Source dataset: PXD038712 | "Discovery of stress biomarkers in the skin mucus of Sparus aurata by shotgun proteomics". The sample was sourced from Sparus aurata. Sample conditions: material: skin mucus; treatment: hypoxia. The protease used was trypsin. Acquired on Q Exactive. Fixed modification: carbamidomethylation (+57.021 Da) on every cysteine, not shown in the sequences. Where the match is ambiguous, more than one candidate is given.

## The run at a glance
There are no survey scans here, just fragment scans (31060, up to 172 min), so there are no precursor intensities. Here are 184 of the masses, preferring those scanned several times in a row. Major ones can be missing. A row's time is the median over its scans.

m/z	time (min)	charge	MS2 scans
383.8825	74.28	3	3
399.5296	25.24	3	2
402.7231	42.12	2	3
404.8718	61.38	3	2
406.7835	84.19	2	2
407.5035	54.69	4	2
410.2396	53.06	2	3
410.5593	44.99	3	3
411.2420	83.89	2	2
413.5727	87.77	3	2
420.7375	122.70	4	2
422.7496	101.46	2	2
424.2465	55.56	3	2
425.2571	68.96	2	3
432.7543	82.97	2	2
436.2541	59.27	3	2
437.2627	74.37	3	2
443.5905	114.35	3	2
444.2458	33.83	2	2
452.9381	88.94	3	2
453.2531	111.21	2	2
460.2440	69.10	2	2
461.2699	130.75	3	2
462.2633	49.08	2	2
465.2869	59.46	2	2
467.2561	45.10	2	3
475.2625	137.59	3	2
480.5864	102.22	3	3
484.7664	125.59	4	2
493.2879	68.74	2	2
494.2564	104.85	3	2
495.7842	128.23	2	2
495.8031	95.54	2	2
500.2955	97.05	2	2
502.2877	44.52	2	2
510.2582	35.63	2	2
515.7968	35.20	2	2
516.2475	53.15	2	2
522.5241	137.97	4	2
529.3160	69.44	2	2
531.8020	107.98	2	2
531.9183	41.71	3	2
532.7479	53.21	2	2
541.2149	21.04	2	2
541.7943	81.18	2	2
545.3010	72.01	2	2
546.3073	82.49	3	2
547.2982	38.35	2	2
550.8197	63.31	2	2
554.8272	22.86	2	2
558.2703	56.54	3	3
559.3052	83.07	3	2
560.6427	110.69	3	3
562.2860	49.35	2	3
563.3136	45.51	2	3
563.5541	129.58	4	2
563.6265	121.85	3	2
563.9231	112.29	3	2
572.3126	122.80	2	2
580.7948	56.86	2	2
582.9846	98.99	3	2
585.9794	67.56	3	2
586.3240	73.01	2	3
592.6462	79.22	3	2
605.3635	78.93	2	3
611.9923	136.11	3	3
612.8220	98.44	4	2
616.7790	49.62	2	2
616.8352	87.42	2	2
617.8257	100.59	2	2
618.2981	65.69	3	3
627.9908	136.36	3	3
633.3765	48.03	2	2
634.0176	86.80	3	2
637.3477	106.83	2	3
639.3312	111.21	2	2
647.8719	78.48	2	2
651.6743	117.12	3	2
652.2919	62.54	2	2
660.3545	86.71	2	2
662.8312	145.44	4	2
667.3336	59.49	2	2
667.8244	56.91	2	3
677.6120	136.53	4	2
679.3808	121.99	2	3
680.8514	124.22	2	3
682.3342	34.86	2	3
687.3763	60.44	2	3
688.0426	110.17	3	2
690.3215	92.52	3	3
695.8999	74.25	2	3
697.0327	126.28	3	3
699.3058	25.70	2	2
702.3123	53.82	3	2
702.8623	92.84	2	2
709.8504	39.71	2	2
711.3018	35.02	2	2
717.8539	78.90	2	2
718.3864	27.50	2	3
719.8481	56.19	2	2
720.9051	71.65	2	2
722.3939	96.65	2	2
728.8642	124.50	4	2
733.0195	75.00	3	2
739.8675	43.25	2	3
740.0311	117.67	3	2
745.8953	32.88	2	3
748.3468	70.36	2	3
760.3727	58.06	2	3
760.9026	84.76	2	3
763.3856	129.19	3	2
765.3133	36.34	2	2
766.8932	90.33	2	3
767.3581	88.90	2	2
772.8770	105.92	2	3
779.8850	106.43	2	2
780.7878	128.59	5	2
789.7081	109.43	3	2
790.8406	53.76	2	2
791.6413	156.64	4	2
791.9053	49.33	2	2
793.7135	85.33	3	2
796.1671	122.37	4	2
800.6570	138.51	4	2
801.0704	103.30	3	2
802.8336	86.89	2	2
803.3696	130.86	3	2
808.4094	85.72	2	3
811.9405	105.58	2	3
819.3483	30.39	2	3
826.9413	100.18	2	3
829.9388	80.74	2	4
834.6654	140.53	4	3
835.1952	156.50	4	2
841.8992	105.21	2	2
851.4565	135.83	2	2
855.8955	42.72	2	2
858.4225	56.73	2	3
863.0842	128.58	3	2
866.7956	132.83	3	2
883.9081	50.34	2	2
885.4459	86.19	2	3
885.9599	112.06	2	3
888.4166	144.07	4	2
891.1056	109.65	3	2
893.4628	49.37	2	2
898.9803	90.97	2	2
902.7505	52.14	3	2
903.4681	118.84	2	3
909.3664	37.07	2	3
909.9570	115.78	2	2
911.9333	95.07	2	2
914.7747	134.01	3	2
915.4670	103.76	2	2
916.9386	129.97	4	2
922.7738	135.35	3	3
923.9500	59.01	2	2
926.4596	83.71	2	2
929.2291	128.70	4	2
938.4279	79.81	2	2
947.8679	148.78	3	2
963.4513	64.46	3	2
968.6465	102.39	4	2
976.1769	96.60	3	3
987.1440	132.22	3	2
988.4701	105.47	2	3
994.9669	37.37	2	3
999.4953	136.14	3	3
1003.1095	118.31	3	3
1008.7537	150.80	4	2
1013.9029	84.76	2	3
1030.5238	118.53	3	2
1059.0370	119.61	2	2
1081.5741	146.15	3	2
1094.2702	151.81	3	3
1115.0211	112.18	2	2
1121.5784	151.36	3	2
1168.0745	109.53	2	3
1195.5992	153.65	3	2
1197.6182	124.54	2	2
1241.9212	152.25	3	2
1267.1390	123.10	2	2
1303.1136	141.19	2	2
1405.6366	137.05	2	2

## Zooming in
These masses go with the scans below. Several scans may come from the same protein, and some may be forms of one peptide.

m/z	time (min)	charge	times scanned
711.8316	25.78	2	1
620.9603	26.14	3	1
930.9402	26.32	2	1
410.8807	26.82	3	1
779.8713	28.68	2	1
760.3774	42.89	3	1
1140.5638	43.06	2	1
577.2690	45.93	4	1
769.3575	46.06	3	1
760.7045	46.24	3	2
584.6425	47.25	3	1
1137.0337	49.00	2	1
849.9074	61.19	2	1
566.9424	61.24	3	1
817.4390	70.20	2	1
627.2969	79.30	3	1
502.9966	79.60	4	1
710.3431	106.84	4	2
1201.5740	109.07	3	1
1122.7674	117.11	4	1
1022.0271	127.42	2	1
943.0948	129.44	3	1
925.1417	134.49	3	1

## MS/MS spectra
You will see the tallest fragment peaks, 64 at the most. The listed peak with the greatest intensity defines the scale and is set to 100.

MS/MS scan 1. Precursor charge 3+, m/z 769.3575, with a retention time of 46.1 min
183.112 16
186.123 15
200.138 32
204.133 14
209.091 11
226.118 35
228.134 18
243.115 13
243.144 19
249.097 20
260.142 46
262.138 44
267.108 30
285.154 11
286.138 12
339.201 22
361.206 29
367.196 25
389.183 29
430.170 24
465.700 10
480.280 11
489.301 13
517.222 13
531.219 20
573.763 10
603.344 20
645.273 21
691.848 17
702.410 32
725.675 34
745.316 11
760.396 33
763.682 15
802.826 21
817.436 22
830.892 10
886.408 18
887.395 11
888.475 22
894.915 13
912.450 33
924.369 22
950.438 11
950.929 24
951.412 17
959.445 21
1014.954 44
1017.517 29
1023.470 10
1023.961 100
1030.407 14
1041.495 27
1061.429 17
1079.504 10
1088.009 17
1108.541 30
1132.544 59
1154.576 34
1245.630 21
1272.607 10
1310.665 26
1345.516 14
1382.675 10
Best hit: MKEEQYDHLDEADVNKVDK
How sure: firm, 99%
Protein: Heat shock protein 4b (HSPA4, A0A671WZR4)
Peak labels:
243.12 b(2)-NH3
243.14 int. NK
260.14 b(2)
262.14 y(2)
286.14 int. ADV
361.21 y(3)
389.18 b(3)
489.30 y(4)
531.22 b(8)²⁺
603.34 y(5)
645.27 b(10)²⁺
691.85 y(12)²⁺
702.41 y(6)
725.68 y(18)³⁺
745.32 b(12)²⁺
763.68 precursor-NH3³⁺
802.83 b(13)²⁺
817.44 y(7)
830.89 y(14)²⁺
886.41 y(15)-NH3²⁺
888.48 y(8)
894.92 y(15)²⁺
924.37 b(7)
950.44 y(16)-H2O²⁺
950.93 y(16)-NH3²⁺
959.45 y(16)²⁺
1014.95 y(17)-H2O²⁺
1017.52 y(9)
1023.96 y(17)²⁺
1061.43 b(8)
1079.50 y(18)-NH3²⁺
1088.01 y(18)²⁺
1132.54 y(10)
1245.63 y(11)
1382.68 y(12)

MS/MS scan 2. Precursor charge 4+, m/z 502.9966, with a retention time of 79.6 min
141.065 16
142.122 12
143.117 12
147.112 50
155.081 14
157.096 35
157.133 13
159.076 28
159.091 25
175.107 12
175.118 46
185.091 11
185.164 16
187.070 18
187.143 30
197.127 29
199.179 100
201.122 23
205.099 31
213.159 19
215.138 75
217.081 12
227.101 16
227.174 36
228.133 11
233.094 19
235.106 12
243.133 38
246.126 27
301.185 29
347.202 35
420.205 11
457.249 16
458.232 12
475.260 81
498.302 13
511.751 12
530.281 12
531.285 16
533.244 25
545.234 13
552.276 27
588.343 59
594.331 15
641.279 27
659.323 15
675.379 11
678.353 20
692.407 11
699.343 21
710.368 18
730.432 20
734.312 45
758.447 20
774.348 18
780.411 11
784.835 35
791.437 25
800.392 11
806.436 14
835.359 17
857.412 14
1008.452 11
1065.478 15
Best hit: LIITTGESEGPHDEHAFR
How sure: firm, 99%
Protein: NACHT, LRR and PYD domains-containing protein 5-like (LOC115590254, A0A671TP04)
Peak labels:
175.12 y(1)
199.18 a(2)
227.17 b(2)
530.28 y(4)
533.24 y(9)²⁺
641.28 y(11)²⁺
659.32 y(5)
734.31 y(13)²⁺
774.35 y(6)
784.84 y(14)²⁺
835.36 y(15)²⁺
1008.45 y(8)
1065.48 y(9)

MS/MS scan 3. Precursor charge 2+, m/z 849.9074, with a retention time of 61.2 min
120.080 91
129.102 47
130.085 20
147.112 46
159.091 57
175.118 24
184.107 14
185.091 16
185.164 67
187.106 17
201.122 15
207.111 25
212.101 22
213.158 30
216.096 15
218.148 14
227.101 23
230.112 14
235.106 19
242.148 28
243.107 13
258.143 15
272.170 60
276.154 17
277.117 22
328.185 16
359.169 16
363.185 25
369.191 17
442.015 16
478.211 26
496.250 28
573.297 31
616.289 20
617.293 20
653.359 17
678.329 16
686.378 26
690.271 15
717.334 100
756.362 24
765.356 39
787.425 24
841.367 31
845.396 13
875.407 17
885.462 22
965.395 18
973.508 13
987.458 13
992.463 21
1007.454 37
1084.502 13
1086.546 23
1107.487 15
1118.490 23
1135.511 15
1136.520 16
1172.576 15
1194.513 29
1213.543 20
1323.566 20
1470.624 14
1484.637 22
Best hit: VTWVEAEQPYPDHK
How sure: good, 90%
Protein: NACHT, LRR and PYD domains-containing protein 5-like (LOC115590254, A0A671TP04)
Peak labels:
129.10 y(1)-H2O
130.09 y(1)-NH3
147.11 y(1)
159.09 Imm-W
201.12 b(2)
369.19 b(3)-H2O
496.25 y(4)
756.36 y(6)
1084.50 y(9)
1213.54 y(10)
Probable co-eluting peptide: QTFESDFQPENTEK, charge 2, m/z 850.37; its peaks: b(2) 230.11, y(2) 276.15, y(6) 717.33, y(7) 845.40, y(8) 992.46, y(9) 1107.49, y(11) 1323.57, y(12) 1470.62

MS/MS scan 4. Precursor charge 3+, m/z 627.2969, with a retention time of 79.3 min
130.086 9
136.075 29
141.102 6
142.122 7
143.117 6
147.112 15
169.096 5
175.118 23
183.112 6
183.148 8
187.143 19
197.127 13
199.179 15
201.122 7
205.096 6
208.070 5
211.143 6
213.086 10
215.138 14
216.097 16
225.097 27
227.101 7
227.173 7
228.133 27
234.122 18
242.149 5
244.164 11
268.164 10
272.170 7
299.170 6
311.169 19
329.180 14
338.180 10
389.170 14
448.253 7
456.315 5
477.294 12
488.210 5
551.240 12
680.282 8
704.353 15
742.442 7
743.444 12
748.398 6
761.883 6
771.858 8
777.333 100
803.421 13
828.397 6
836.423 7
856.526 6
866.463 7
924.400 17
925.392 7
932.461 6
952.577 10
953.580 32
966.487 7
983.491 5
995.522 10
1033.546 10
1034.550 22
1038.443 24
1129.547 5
Best hit: SHLLNCCPHDILSGTR
How sure: good, 90%
Protein: LUC7-like (S. cerevisiae) (LUC7L, A0A671WAA6)
Peak labels:
175.12 y(1)
225.10 b(2)
338.18 b(3)
551.24 b(9)-H2O²⁺
771.86 y(13)²⁺
828.40 y(14)²⁺
995.52 y(9)
Probable co-eluting peptide: LTNFPEMMNR, charge 2, m/z 626.79; its peaks: b(2) 215.14, b(3) 329.18, y(5) 680.28, y(6) 777.33, y(7) 924.40, y(8) 1038.44

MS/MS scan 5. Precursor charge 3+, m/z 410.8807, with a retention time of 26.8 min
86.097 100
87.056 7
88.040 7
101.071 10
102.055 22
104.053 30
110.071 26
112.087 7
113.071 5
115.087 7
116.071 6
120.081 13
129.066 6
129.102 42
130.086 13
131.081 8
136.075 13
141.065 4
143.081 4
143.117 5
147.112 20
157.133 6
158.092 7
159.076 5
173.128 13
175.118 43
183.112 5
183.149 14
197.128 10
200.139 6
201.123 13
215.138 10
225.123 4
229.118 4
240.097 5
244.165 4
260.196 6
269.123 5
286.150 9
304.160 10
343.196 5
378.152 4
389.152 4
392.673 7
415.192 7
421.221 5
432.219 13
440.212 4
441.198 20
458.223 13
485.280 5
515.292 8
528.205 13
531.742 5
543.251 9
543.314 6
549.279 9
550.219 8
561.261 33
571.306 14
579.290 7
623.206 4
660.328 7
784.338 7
Best hit: KVDDIVEQER
How sure: firm, 99%
Protein: Nuclear pore complex protein Nup133 (NUP133, A0A671TRN4)
Peak labels:
86.10 Imm-L/I
88.04 Imm-D
101.07 Imm-Q
102.06 Imm-E
112.09 Imm-R-NH3
158.09 y(1)-NH3
175.12 y(1)
286.15 y(2)-H2O
304.16 y(2)
343.20 b(3)
415.19 y(3)-NH3
432.22 y(3)
440.21 b(4)-H2O
441.20 b(4)-NH3
458.22 b(4)
543.25 y(4)-H2O
543.31 a(5)
561.26 y(4)
571.31 b(5)
660.33 y(5)

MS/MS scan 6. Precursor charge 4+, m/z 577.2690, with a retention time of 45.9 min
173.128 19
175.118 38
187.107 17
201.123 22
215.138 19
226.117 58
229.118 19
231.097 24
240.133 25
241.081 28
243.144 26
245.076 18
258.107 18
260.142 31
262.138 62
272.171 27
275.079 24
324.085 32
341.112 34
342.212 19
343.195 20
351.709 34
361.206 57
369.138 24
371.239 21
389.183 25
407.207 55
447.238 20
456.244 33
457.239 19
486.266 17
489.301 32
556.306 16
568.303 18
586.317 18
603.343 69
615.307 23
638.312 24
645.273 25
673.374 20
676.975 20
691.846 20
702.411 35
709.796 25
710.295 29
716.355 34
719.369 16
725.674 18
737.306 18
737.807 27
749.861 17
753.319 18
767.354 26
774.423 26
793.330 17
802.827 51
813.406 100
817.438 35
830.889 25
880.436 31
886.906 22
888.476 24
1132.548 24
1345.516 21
The same neutral mass as scan 1, in a different charge state and at about the same time. Recurring here: scan 1's y(5), y(6), y(7), y(8), y(10), y(12)²⁺, y(14)²⁺ and y(18)³⁺.
Best hit: MKEEQYDHLDEADVNKVDK
How sure: firm, 99%
Protein: Heat shock protein 4b (HSPA4, A0A671WZR4)
Peak labels:
260.14 b(2)
262.14 y(2)
342.21 int. VNK
343.20 y(3)-H2O
351.71 y(6)²⁺
361.21 y(3)
389.18 b(3)
457.24 int. DVNK
489.30 y(4)
586.32 y(5)-NH3
603.34 y(5)
645.27 b(10)²⁺
691.85 y(12)²⁺
702.41 y(6)
709.80 b(11)²⁺
710.30 b(11)²⁺ 13C
725.67 y(18)³⁺
802.83 b(13)²⁺
817.44 y(7)
830.89 y(14)²⁺
888.48 y(8)
1132.55 y(10)

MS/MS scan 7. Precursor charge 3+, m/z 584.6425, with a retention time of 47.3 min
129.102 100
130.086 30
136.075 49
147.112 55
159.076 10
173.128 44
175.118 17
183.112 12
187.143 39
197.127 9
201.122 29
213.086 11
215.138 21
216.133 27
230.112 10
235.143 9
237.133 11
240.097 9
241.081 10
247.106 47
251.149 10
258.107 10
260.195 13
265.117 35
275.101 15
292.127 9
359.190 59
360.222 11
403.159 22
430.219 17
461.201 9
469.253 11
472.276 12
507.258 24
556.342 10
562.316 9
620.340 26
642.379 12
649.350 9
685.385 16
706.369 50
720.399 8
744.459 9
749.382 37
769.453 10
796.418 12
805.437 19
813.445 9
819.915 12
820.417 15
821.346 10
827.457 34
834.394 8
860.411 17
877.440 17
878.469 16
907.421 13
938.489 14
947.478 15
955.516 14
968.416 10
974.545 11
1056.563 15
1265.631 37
Best hit: ISASKPSFEVGSSSQIK
How sure: firm, 99%
Protein: Anamorsin (CIAPIN1, A0A671WKT7)
Peak labels:
129.10 y(1)-H2O
130.09 y(1)-NH3
147.11 y(1)
173.13 a(2)
183.11 b(2)-H2O
201.12 b(2)
235.14 b(5)-H2O²⁺
260.20 y(2)
359.19 b(4)
461.20 int. PSFE
562.32 y(5)
649.35 y(6)
706.37 y(7)
805.44 y(8)
819.92 y(16)²⁺
820.42 y(16)²⁺ 13C
947.48 b(9)
1265.63 y(12)
Probable co-eluting peptide: ITQGQGLLPDK, charge 2, m/z 585.33; its peaks: b(2) 215.14, y(4) 472.28, y(6) 642.38, y(8) 827.46, y(9) 955.52, y(10) 1056.56

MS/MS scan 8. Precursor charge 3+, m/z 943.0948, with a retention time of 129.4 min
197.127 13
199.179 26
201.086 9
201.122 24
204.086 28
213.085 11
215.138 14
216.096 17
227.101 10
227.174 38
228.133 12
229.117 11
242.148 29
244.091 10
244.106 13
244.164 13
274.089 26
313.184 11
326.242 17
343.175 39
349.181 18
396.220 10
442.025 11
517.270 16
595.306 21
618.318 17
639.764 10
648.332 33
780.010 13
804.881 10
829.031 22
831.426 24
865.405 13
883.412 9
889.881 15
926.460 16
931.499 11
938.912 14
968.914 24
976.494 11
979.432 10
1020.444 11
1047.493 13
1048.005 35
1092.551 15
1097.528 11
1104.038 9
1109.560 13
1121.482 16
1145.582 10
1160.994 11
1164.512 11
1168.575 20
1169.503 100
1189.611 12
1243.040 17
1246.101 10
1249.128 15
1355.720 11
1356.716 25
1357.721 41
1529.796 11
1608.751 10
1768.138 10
Best hit: VGWFPSNYVQEELGGADDRGEGDSSR
How sure: tentative, 60%
Close rivals: something else [tentative, 40%]
Protein: Cytoplasmic protein (NCK2, A0A671XWM3), if the peptide is right
Peak labels:
343.18 b(3)
349.18 y(3)
639.76 y(13)²⁺
829.03 y(23)³⁺
938.91 y(18)²⁺
1020.44 y(19)²⁺
1160.99 y(22)-NH3²⁺
1169.50 y(22)²⁺
1243.04 y(23)²⁺

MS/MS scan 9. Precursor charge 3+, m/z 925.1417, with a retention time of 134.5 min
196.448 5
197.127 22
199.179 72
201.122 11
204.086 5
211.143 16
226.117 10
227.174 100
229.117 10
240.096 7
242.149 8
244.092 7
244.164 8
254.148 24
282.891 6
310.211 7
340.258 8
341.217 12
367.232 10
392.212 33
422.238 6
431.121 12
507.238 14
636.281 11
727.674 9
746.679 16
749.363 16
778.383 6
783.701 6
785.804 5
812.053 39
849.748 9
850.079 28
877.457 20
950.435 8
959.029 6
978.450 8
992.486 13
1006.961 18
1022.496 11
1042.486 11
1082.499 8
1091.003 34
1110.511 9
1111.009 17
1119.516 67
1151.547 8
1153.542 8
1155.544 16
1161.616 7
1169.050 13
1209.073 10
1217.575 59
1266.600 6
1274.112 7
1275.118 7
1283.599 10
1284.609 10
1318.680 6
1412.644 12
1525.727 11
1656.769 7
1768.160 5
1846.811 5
Best hit: LILPVGPAGGNQMLEQYDKLEDGSTK
How sure: firm, 99%
Protein: Protein-L-isoaspartate(D-aspartate) O-methyltransferase (PCMT1, A0A671V9N5)
Peak labels:
197.13 int. PV
199.18 a(2)
211.14 int. LP
226.12 int. GPA
227.17 b(2)
254.15 int. PVG
310.21 int. LPV
340.26 b(3)
367.23 int. LPVG
392.21 y(4)
422.24 int. PVGPA
507.24 y(5)
636.28 y(6)
749.36 y(7)
812.05 y(23)³⁺
849.75 y(24)³⁺
877.46 y(8)
978.45 y(17)²⁺
992.49 y(9)
1006.96 y(18)²⁺
1042.49 y(19)²⁺
1082.50 y(20)-NH3²⁺
1091.00 y(20)²⁺
1110.51 y(21)-H2O²⁺
1111.01 y(21)-NH3²⁺
1119.52 y(21)²⁺
1155.54 y(10)
1169.05 y(22)²⁺
1209.07 y(23)-NH3²⁺
1217.58 y(23)²⁺
1274.11 y(24)²⁺
1283.60 y(11)
1284.61 y(11) 13C
1412.64 y(12)
1525.73 y(13)
1656.77 y(14)

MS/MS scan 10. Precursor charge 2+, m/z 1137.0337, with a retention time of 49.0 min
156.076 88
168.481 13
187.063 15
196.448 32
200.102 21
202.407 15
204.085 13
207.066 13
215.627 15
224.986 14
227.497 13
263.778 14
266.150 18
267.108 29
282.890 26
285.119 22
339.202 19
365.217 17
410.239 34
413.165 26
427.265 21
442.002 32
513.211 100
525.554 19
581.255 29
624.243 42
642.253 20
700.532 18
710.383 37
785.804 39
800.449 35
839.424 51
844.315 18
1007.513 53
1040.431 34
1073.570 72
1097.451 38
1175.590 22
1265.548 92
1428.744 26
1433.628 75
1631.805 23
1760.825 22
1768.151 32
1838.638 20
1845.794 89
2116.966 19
Best hit: KVAQPADEPAPAGPVSDEPMEH selected as M+1
How sure: firm, 99%
Protein: Proteasome subunit alpha type (PSMA1, A0A671YN64)
Peak labels:
156.08 y(1)
200.10 int. AQ
266.15 int. PAP
267.11 y(2)-H2O
285.12 y(2)
410.24 b(4)-NH3
413.17 int. PADE
427.27 b(4)
513.21 y(4)
581.26 int. PADEPA
624.24 y(5)-H2O
642.25 y(5)
710.38 b(7)
839.42 b(8)
844.32 y(7)
1007.51 b(10)
1040.43 y(9)
1097.45 y(10)
1175.59 b(12)
1265.55 y(12)
1428.74 b(15)
1433.63 y(14)
1845.79 y(18)
2116.97 b(21)

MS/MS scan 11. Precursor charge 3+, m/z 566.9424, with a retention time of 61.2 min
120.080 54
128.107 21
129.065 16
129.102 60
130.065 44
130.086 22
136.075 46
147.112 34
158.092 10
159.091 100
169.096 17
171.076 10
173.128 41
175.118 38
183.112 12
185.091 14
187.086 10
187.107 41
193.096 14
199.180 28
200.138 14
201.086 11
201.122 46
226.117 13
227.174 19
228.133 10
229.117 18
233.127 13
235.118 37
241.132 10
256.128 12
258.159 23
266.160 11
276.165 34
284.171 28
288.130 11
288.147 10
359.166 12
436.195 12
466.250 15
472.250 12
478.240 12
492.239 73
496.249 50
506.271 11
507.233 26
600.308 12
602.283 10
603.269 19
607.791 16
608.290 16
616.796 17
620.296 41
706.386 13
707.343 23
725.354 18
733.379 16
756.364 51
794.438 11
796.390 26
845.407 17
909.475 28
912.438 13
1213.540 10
The same neutral mass as scan 3, at another charge and at about the same time. Recurring here: scan 3's b(2), y(1), y(4), y(6) and y(10).
Best hit: VTWVEAEQPYPDHK
How sure: firm, 99%
Protein: NACHT, LRR and PYD domains-containing protein 5-like (LOC115590254, A0A671TP04)
Peak labels:
129.10 y(1)-H2O
130.09 y(1)-NH3
136.08 Imm-Y
147.11 y(1)
159.09 Imm-W
173.13 a(2)
183.11 b(2)-H2O
201.12 b(2)
266.16 y(2)-H2O
284.17 y(2)
478.24 y(4)-H2O
496.25 y(4)
507.23 y(8)²⁺
756.36 y(6)
1213.54 y(10)

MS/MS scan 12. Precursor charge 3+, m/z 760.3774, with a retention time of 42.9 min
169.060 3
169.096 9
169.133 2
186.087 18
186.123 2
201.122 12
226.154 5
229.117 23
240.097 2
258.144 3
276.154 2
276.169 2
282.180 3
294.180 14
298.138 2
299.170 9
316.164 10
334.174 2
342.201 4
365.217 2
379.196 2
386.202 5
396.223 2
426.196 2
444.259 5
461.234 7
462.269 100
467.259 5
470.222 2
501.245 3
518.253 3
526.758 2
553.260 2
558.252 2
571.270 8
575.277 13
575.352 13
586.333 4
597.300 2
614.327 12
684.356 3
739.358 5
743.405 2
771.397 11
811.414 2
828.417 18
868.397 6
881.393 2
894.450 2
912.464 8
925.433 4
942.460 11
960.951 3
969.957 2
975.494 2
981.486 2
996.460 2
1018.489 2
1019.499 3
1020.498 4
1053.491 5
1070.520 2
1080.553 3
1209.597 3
Best hit: VELPKEDTPAEQNGPVNGQEK
How sure: firm, 99%
Protein: Heat shock protein 4b (HSPA4, A0A671WZR4)
Peak labels:
201.12 a(2)
229.12 b(2)
258.14 y(2)-H2O
276.15 y(2)
298.14 int. PAE
342.20 b(3)
386.20 y(7)²⁺
426.20 int. PAEQ
461.23 y(4)
470.22 int. PKED
526.76 y(10)-H2O²⁺
558.25 y(5)-NH3
571.27 int. PKEDT
575.28 y(5)
771.40 y(7)
811.41 b(7)
828.42 y(8)
894.45 b(8)-H2O
912.46 b(8)
925.43 y(9)-NH3
942.46 y(9)
960.95 y(18)-NH3²⁺
1053.49 y(10)-NH3
1070.52 y(10)
1080.55 b(10)
1209.60 b(11)

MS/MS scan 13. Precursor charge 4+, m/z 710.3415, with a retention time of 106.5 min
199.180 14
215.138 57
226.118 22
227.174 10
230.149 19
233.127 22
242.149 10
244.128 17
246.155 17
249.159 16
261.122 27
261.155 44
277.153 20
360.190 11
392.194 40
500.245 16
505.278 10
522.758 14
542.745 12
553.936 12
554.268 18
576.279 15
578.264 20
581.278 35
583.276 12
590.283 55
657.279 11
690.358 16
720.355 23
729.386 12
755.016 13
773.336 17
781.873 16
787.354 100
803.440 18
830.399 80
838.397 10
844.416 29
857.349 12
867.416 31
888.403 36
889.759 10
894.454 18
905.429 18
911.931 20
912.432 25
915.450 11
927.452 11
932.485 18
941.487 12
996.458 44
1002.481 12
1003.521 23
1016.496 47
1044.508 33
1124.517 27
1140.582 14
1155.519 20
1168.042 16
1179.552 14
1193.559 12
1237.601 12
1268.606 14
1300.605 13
Best hit: not identified

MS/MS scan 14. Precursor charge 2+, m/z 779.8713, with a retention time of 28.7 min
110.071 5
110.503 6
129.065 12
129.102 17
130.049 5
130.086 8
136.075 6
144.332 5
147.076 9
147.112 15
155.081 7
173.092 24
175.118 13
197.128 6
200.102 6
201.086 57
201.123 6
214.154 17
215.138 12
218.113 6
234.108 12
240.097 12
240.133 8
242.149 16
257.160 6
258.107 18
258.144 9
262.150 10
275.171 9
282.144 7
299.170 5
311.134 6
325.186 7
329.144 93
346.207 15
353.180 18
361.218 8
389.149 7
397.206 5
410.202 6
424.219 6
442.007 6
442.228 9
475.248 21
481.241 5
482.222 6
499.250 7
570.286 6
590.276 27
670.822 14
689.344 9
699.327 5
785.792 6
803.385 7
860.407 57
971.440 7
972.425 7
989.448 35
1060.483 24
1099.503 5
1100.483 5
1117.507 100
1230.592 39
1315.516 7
Best hit: AEQLGAEGNVDEAQK
How sure: firm, 99%
Protein: LUC7-like (S. cerevisiae) (LUC7L, A0A671WAA6)
Peak labels:
129.07 int. GA
129.10 y(1)-H2O
130.09 y(1)-NH3
147.11 y(1)
173.09 a(2)
200.10 int. AQ
201.09 b(2)
214.15 int. QL-CO
240.10 int. EQ-H2O
242.15 int. QL
257.16 y(2)-H2O
258.11 int. EQ
258.14 y(2)-NH3
275.17 y(2)
299.17 int. QLG
311.13 b(3)-H2O
329.14 b(3)
346.21 y(3)
424.22 b(4)-H2O
442.23 b(4)
475.25 y(4)
481.24 b(5)-H2O
482.22 b(5)-NH3
499.25 b(5)
570.29 b(6)
590.28 y(5)
670.82 y(13)-H2O²⁺
689.34 y(6)
699.33 b(7)
803.39 y(7)
860.41 y(8)
971.44 y(9)-H2O
972.43 y(9)-NH3
989.45 y(9)
1060.48 y(10)
1099.50 y(11)-H2O
1100.48 y(11)-NH3
1117.51 y(11)
1230.59 y(12)

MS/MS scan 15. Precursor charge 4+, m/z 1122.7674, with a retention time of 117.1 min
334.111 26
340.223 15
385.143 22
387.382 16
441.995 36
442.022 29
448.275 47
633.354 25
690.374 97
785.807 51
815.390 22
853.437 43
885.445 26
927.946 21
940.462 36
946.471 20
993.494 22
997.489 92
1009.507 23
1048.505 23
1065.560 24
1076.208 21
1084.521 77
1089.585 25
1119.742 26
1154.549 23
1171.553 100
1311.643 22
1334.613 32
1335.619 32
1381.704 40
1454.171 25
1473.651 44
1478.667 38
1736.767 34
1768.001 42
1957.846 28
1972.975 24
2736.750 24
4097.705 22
Best hit: unknown

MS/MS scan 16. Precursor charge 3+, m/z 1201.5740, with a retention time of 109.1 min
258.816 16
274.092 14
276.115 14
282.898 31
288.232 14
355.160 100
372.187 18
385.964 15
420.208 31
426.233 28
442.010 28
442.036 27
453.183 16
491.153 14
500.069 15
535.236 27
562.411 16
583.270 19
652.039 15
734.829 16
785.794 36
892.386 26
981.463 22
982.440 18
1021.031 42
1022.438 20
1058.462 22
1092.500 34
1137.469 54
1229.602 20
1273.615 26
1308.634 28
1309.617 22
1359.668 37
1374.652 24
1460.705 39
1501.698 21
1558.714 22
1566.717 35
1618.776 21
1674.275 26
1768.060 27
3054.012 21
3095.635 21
Best hit: RVDVEEQEASSSVSIAHSASATGPISIDEIDTDGK selected as M+2
How sure: fair, 75%
Close rivals: RVDVEEQ(deam)EASSSVSIAHSASATGPISIDEIDTDGK selected as M+1 [speculative, 15%]
Protein: Lamin B1 (LMNB1, A0A671VN47)
Peak labels, assuming the first:
420.21 y(4)
535.24 y(5)
892.39 y(8)
1092.50 y(10)
1229.60 y(25)²⁺
1308.63 y(27)²⁺
1359.67 y(13)
1460.71 y(14)
1501.70 y(30)²⁺
1618.78 y(16)

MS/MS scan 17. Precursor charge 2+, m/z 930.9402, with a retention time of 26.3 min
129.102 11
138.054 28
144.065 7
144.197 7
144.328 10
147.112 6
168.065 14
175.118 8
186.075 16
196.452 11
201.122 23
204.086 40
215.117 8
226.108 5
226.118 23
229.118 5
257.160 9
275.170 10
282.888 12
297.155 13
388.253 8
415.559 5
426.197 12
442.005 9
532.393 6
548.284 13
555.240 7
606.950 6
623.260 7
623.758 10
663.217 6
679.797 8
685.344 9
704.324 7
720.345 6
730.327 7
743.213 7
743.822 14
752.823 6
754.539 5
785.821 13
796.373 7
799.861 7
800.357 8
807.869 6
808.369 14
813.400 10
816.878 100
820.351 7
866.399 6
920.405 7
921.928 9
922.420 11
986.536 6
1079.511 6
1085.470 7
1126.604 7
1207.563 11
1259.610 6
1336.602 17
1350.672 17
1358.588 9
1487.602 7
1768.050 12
Best hit: DIPQAEEHQQHCLQK
How sure: firm, 99%
Protein: Sorting nexin (SNX5, A0A671YVH5)
Peak labels:
129.10 y(1)-H2O
147.11 y(1)
201.12 a(2)
229.12 b(2)
257.16 y(2)-H2O
275.17 y(2)
297.16 int. PQA
388.25 y(3)
426.20 int. PQAE
548.28 y(4)
555.24 int. PQAEE
685.34 y(5)
704.32 y(11)²⁺
796.37 y(6)-NH3
807.87 y(13)-H2O²⁺
808.37 y(13)-NH3²⁺
813.40 y(6)
816.88 y(13)²⁺
920.41 b(8)
921.93 precursor-H2O²⁺
922.42 precursor-NH3²⁺
1207.56 y(9)
1336.60 y(10)

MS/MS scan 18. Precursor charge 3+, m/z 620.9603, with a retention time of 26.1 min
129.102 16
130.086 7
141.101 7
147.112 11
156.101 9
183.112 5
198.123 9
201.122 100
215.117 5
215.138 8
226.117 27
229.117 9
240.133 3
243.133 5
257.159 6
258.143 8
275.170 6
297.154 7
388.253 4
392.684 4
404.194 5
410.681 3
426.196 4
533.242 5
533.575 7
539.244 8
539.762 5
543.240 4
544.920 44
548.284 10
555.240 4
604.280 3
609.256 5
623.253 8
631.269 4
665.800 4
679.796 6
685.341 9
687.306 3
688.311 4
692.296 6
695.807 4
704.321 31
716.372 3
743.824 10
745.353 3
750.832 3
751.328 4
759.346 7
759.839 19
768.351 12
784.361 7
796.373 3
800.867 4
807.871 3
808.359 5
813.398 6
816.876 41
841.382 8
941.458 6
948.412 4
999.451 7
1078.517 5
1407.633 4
The same neutral mass as scan 17, in a different charge state and at about the same time. Recurring here: that scan's y(1), y(2), y(3), y(4), y(5), y(6), y(11)²⁺ and y(13)²⁺.
Best hit: DIPQAEEHQQHCLQK
How sure: firm, 99%
Protein: Sorting nexin (SNX5, A0A671YVH5)
Peak labels:
129.10 y(1)-H2O
130.09 y(1)-NH3
147.11 y(1)
198.12 int. PQ-CO
201.12 a(2)
226.12 int. PQ
229.12 b(2)
257.16 y(2)-H2O
258.14 y(2)-NH3
275.17 y(2)
297.15 int. PQA
388.25 y(3)
426.20 int. PQAE
539.76 y(8)²⁺
544.92 y(13)³⁺
548.28 y(4)
555.24 int. PQAEE
604.28 y(9)²⁺
685.34 y(5)
692.30 int. PQAEEH
695.81 y(11)-NH3²⁺
704.32 y(11)²⁺
759.35 y(12)-H2O²⁺
759.84 y(12)-NH3²⁺
768.35 y(12)²⁺
796.37 y(6)-NH3
807.87 y(13)-H2O²⁺
808.36 y(13)-NH3²⁺
813.40 y(6)
816.88 y(13)²⁺
941.46 y(7)
1078.52 y(8)
1407.63 y(11)

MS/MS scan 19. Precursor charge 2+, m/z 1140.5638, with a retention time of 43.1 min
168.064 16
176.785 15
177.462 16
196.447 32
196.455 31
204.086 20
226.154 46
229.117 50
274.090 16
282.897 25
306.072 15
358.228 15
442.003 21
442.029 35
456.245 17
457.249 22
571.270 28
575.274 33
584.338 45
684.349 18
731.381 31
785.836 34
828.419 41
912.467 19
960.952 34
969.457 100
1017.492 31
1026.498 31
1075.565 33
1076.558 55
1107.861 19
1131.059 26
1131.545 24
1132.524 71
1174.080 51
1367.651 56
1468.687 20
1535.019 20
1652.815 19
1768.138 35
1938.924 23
Best hit: VELPKEDTPAEQNGPVNGQEK selected as M+1
How sure: good, 90%
Protein: Heat shock protein 4b (HSPA4, A0A671WZR4)
Peak labels:
229.12 b(2)
571.27 int. PKEDT
575.27 y(5)
828.42 y(8)
912.47 b(8)
960.95 y(18)-NH3²⁺
969.46 y(18)²⁺
1017.49 y(19)-NH3²⁺
1131.06 precursor-H2O²⁺
1131.55 precursor-NH3²⁺
1367.65 y(13)
1468.69 y(14)

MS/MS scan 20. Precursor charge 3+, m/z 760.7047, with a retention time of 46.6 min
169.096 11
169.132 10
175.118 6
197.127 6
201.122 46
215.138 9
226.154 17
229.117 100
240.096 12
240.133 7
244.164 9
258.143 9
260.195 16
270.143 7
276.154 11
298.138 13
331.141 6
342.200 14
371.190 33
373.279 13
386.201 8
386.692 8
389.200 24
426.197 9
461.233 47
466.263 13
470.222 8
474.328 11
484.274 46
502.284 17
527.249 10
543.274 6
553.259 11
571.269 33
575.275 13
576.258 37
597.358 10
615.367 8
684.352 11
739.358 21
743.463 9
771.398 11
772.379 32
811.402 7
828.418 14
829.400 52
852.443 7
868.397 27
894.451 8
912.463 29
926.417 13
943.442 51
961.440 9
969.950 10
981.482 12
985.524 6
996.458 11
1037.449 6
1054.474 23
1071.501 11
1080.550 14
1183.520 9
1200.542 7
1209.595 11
Compared with scan 12, this peptide measures about 0.98 Da heavier. Shared peaks include scan 12's b(2), b(3), b(8), b(10), b(11), y(2) and y(4). Shifted by that mass, divided by the ion's charge: that scan's y(5) to 576.26, y(7) to 772.38, y(7)²⁺ to 386.69, y(8) to 829.40, y(9) to 943.44.
Best hit: VELPKEDTPAEQNGPVN(deam)GQEK
How sure: good, 95%
Protein: Heat shock protein 4b (HSPA4, A0A671WZR4)
Peak labels:
169.10 int. PA
169.13 int. PV-CO
197.13 int. PV
201.12 a(2)
226.15 int. PK
229.12 b(2)
258.14 y(2)-H2O
270.14 int. TPA
276.15 y(2)
298.14 int. PAE
342.20 b(3)
386.20 y(3)-H2O
386.69 y(7)²⁺
426.20 int. PAEQ
461.23 y(4)
470.22 int. PKED
527.25 y(10)-H2O²⁺
571.27 int. PKEDT
576.26 y(5)
772.38 y(7)
829.40 y(8)
894.45 b(8)-H2O
912.46 b(8)
926.42 y(9)-NH3
943.44 y(9)
961.44 y(18)-NH3²⁺
969.95 y(18)²⁺
1054.47 y(10)-NH3
1071.50 y(10)
1080.55 b(10)
1183.52 y(11)-NH3
1200.54 y(11)
1209.60 b(11)

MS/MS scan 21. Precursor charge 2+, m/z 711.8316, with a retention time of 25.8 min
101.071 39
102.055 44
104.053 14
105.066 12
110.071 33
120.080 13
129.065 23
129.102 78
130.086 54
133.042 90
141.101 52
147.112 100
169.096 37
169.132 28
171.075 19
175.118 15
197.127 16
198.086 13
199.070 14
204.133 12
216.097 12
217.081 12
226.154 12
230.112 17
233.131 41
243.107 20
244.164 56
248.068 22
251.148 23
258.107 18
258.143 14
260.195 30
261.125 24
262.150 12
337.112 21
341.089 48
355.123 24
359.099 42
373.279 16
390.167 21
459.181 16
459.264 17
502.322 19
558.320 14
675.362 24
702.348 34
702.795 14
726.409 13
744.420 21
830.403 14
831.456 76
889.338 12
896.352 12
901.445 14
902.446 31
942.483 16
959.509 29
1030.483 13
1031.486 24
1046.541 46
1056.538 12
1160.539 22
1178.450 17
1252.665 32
Best hit: ESCSQSNQELIK
How sure: firm, 99%
Protein: Golgi-associated, gamma adaptin ear containing, ARF binding protein 1 (GGA1, A0A671XJN3)
Peak labels:
101.07 Imm-Q
102.06 a(1)
129.10 y(1)-H2O
130.09 y(1)-NH3
133.04 Imm-C(cam)
147.11 y(1)
199.07 b(2)-H2O
217.08 b(2)
260.20 y(2)
359.10 b(3)-H2O
373.28 y(3)
459.18 int. SNQE
502.32 y(4)
726.41 y(6)-H2O
744.42 y(6)
831.46 y(7)
942.48 y(8)-NH3
959.51 y(8)
1046.54 y(9)

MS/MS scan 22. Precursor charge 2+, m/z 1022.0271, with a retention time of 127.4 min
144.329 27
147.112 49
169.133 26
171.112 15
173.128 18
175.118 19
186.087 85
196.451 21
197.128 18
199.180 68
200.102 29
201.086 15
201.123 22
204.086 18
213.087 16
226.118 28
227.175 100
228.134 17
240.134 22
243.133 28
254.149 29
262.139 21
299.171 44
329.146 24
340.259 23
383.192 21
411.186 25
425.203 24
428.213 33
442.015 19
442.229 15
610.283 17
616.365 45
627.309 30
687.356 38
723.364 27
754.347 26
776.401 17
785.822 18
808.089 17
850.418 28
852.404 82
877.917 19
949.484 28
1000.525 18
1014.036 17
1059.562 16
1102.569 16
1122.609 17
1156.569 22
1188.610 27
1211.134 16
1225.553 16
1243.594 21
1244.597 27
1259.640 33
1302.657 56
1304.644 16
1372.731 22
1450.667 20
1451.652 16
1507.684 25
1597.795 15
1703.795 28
Against scan 9, this peptide measures about 730.36 Da lighter. Recurring here: scan 9's b(2) and b(3). Moved by the same mass, divided by the ion's charge: that scan's y(21)²⁺ to 754.35 (y(14)²⁺ here), y(23)²⁺ to 852.40 (y(16)²⁺ here).
Best hit: LILPVGPAGGNQMLEQYDK
How sure: good, 90%
Protein: Protein-L-isoaspartate(D-aspartate) O-methyltransferase (PCMT1, A0A671V9N5)
Peak labels:
147.11 y(1)
186.09 int. AGG
199.18 a(2)
226.12 int. GPA
227.18 b(2)
254.15 int. PVG
262.14 y(2)
340.26 b(3)
425.20 y(3)
754.35 y(14)²⁺
852.40 y(16)²⁺
1225.55 y(10)
1450.67 y(13)
1507.68 y(14)
1703.80 y(16)

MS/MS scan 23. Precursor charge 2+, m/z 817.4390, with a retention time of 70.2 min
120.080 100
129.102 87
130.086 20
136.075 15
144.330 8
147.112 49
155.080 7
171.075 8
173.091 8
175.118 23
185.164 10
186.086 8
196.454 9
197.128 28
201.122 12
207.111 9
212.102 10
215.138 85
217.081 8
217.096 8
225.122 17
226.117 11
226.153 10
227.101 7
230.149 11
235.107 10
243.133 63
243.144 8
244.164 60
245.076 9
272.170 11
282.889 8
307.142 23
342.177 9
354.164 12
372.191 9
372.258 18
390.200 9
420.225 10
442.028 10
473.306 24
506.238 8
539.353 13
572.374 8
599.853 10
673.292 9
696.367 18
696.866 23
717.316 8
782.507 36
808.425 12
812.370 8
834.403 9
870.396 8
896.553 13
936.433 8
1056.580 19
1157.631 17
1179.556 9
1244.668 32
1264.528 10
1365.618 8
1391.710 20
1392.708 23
Best hit: ELFSTCNPIVTKPK
How sure: firm, 99%
Protein: Heat shock protein 4b (HSPA4, A0A671WZR4)
Peak labels:
120.08 Imm-F
129.10 y(1)-H2O
130.09 y(1)-NH3
147.11 y(1)
201.12 int. VT
207.11 int. FS-CO
212.10 int. NP
215.14 a(2)
217.10 int. FS-H2O
225.12 b(2)-H2O
226.15 y(2)-H2O
230.15 int. TK
235.11 int. FS
243.13 b(2)
244.16 y(2)
372.19 b(3)-H2O
372.26 y(3)
390.20 b(3)
473.31 y(4)
539.35 int. PIVTK
572.37 y(5)
696.37 y(12)²⁺
696.87 y(12)²⁺ 13C
782.51 y(7)
808.43 precursor-H2O²⁺
896.55 y(8)
1056.58 y(9)
1157.63 y(10)
1244.67 y(11)

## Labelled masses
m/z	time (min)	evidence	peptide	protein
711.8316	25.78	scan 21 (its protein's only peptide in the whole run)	ESCSQSNQELIK	GGA1 (rests on one peptide)
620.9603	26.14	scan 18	DIPQAEEHQQHCLQK	SNX5
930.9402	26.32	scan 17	DIPQAEEHQQHCLQK	SNX5
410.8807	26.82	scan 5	KVDDIVEQER	NUP133
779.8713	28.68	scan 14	AEQLGAEGNVDEAQK	LUC7L
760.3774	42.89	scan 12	VELPKEDTPAEQNGPVNGQEK	HSPA4
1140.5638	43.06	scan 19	VELPKEDTPAEQNGPVNGQEK selected as M+1	HSPA4
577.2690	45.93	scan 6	MKEEQYDHLDEADVNKVDK	HSPA4
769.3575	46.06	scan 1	MKEEQYDHLDEADVNKVDK	HSPA4
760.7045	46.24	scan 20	VELPKEDTPAEQNGPVN(deam)GQEK	HSPA4
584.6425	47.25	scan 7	ISASKPSFEVGSSSQIK	CIAPIN1
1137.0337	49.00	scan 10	KVAQPADEPAPAGPVSDEPMEH selected as M+1	PSMA1
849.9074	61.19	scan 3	VTWVEAEQPYPDHK	NACHT, LRR and PYD domains-containing protein 5-like (A0A671TP04)
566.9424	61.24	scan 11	VTWVEAEQPYPDHK	NACHT, LRR and PYD domains-containing protein 5-like (A0A671TP04)
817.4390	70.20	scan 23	ELFSTCNPIVTKPK	HSPA4
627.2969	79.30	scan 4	SHLLNCCPHDILSGTR	LUC7L
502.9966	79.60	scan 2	LIITTGESEGPHDEHAFR	NACHT, LRR and PYD domains-containing protein 5-like (A0A671TP04)
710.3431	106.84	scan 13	not assigned	-
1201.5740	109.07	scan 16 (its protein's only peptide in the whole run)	RVDVEEQEASSSVSIAHSASATGPISIDEIDTDGK selected as M+2 (uncertain)	LMNB1 (rests on one peptide)
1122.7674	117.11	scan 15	not assigned	-
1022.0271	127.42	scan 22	LILPVGPAGGNQMLEQYDK	PCMT1
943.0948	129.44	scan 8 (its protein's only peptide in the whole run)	VGWFPSNYVQEELGGADDRGEGDSSR (uncertain)	NCK2, if the peptide is right (rests on one peptide)
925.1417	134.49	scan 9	LILPVGPAGGNQMLEQYDKLEDGSTK	PCMT1

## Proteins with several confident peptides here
- Scans 1, 6, 12, 19, 20 and 23: 3 peptides of Heat shock protein 4b (HSPA4, A0A671WZR4). These scans cover residues 726-744, 782-795 and 798-818 of its 849 residues.
- Scans 2, 3 and 11: 2 peptides of NACHT, LRR and PYD domains-containing protein 5-like (LOC115590254, A0A671TP04). These scans cover residues 175-192 and 885-898 of its 1038 residues.
- Scans 4 and 14: 2 peptides of LUC7-like (S. cerevisiae) (LUC7L, A0A671WAA6). These scans cover residues 38-53 and 140-154 of its 362 residues.
- Scans 9 and 22: 2 peptides of Protein-L-isoaspartate(D-aspartate) O-methyltransferase (PCMT1, A0A671V9N5). These scans cover residues 256-281 of its 305 residues.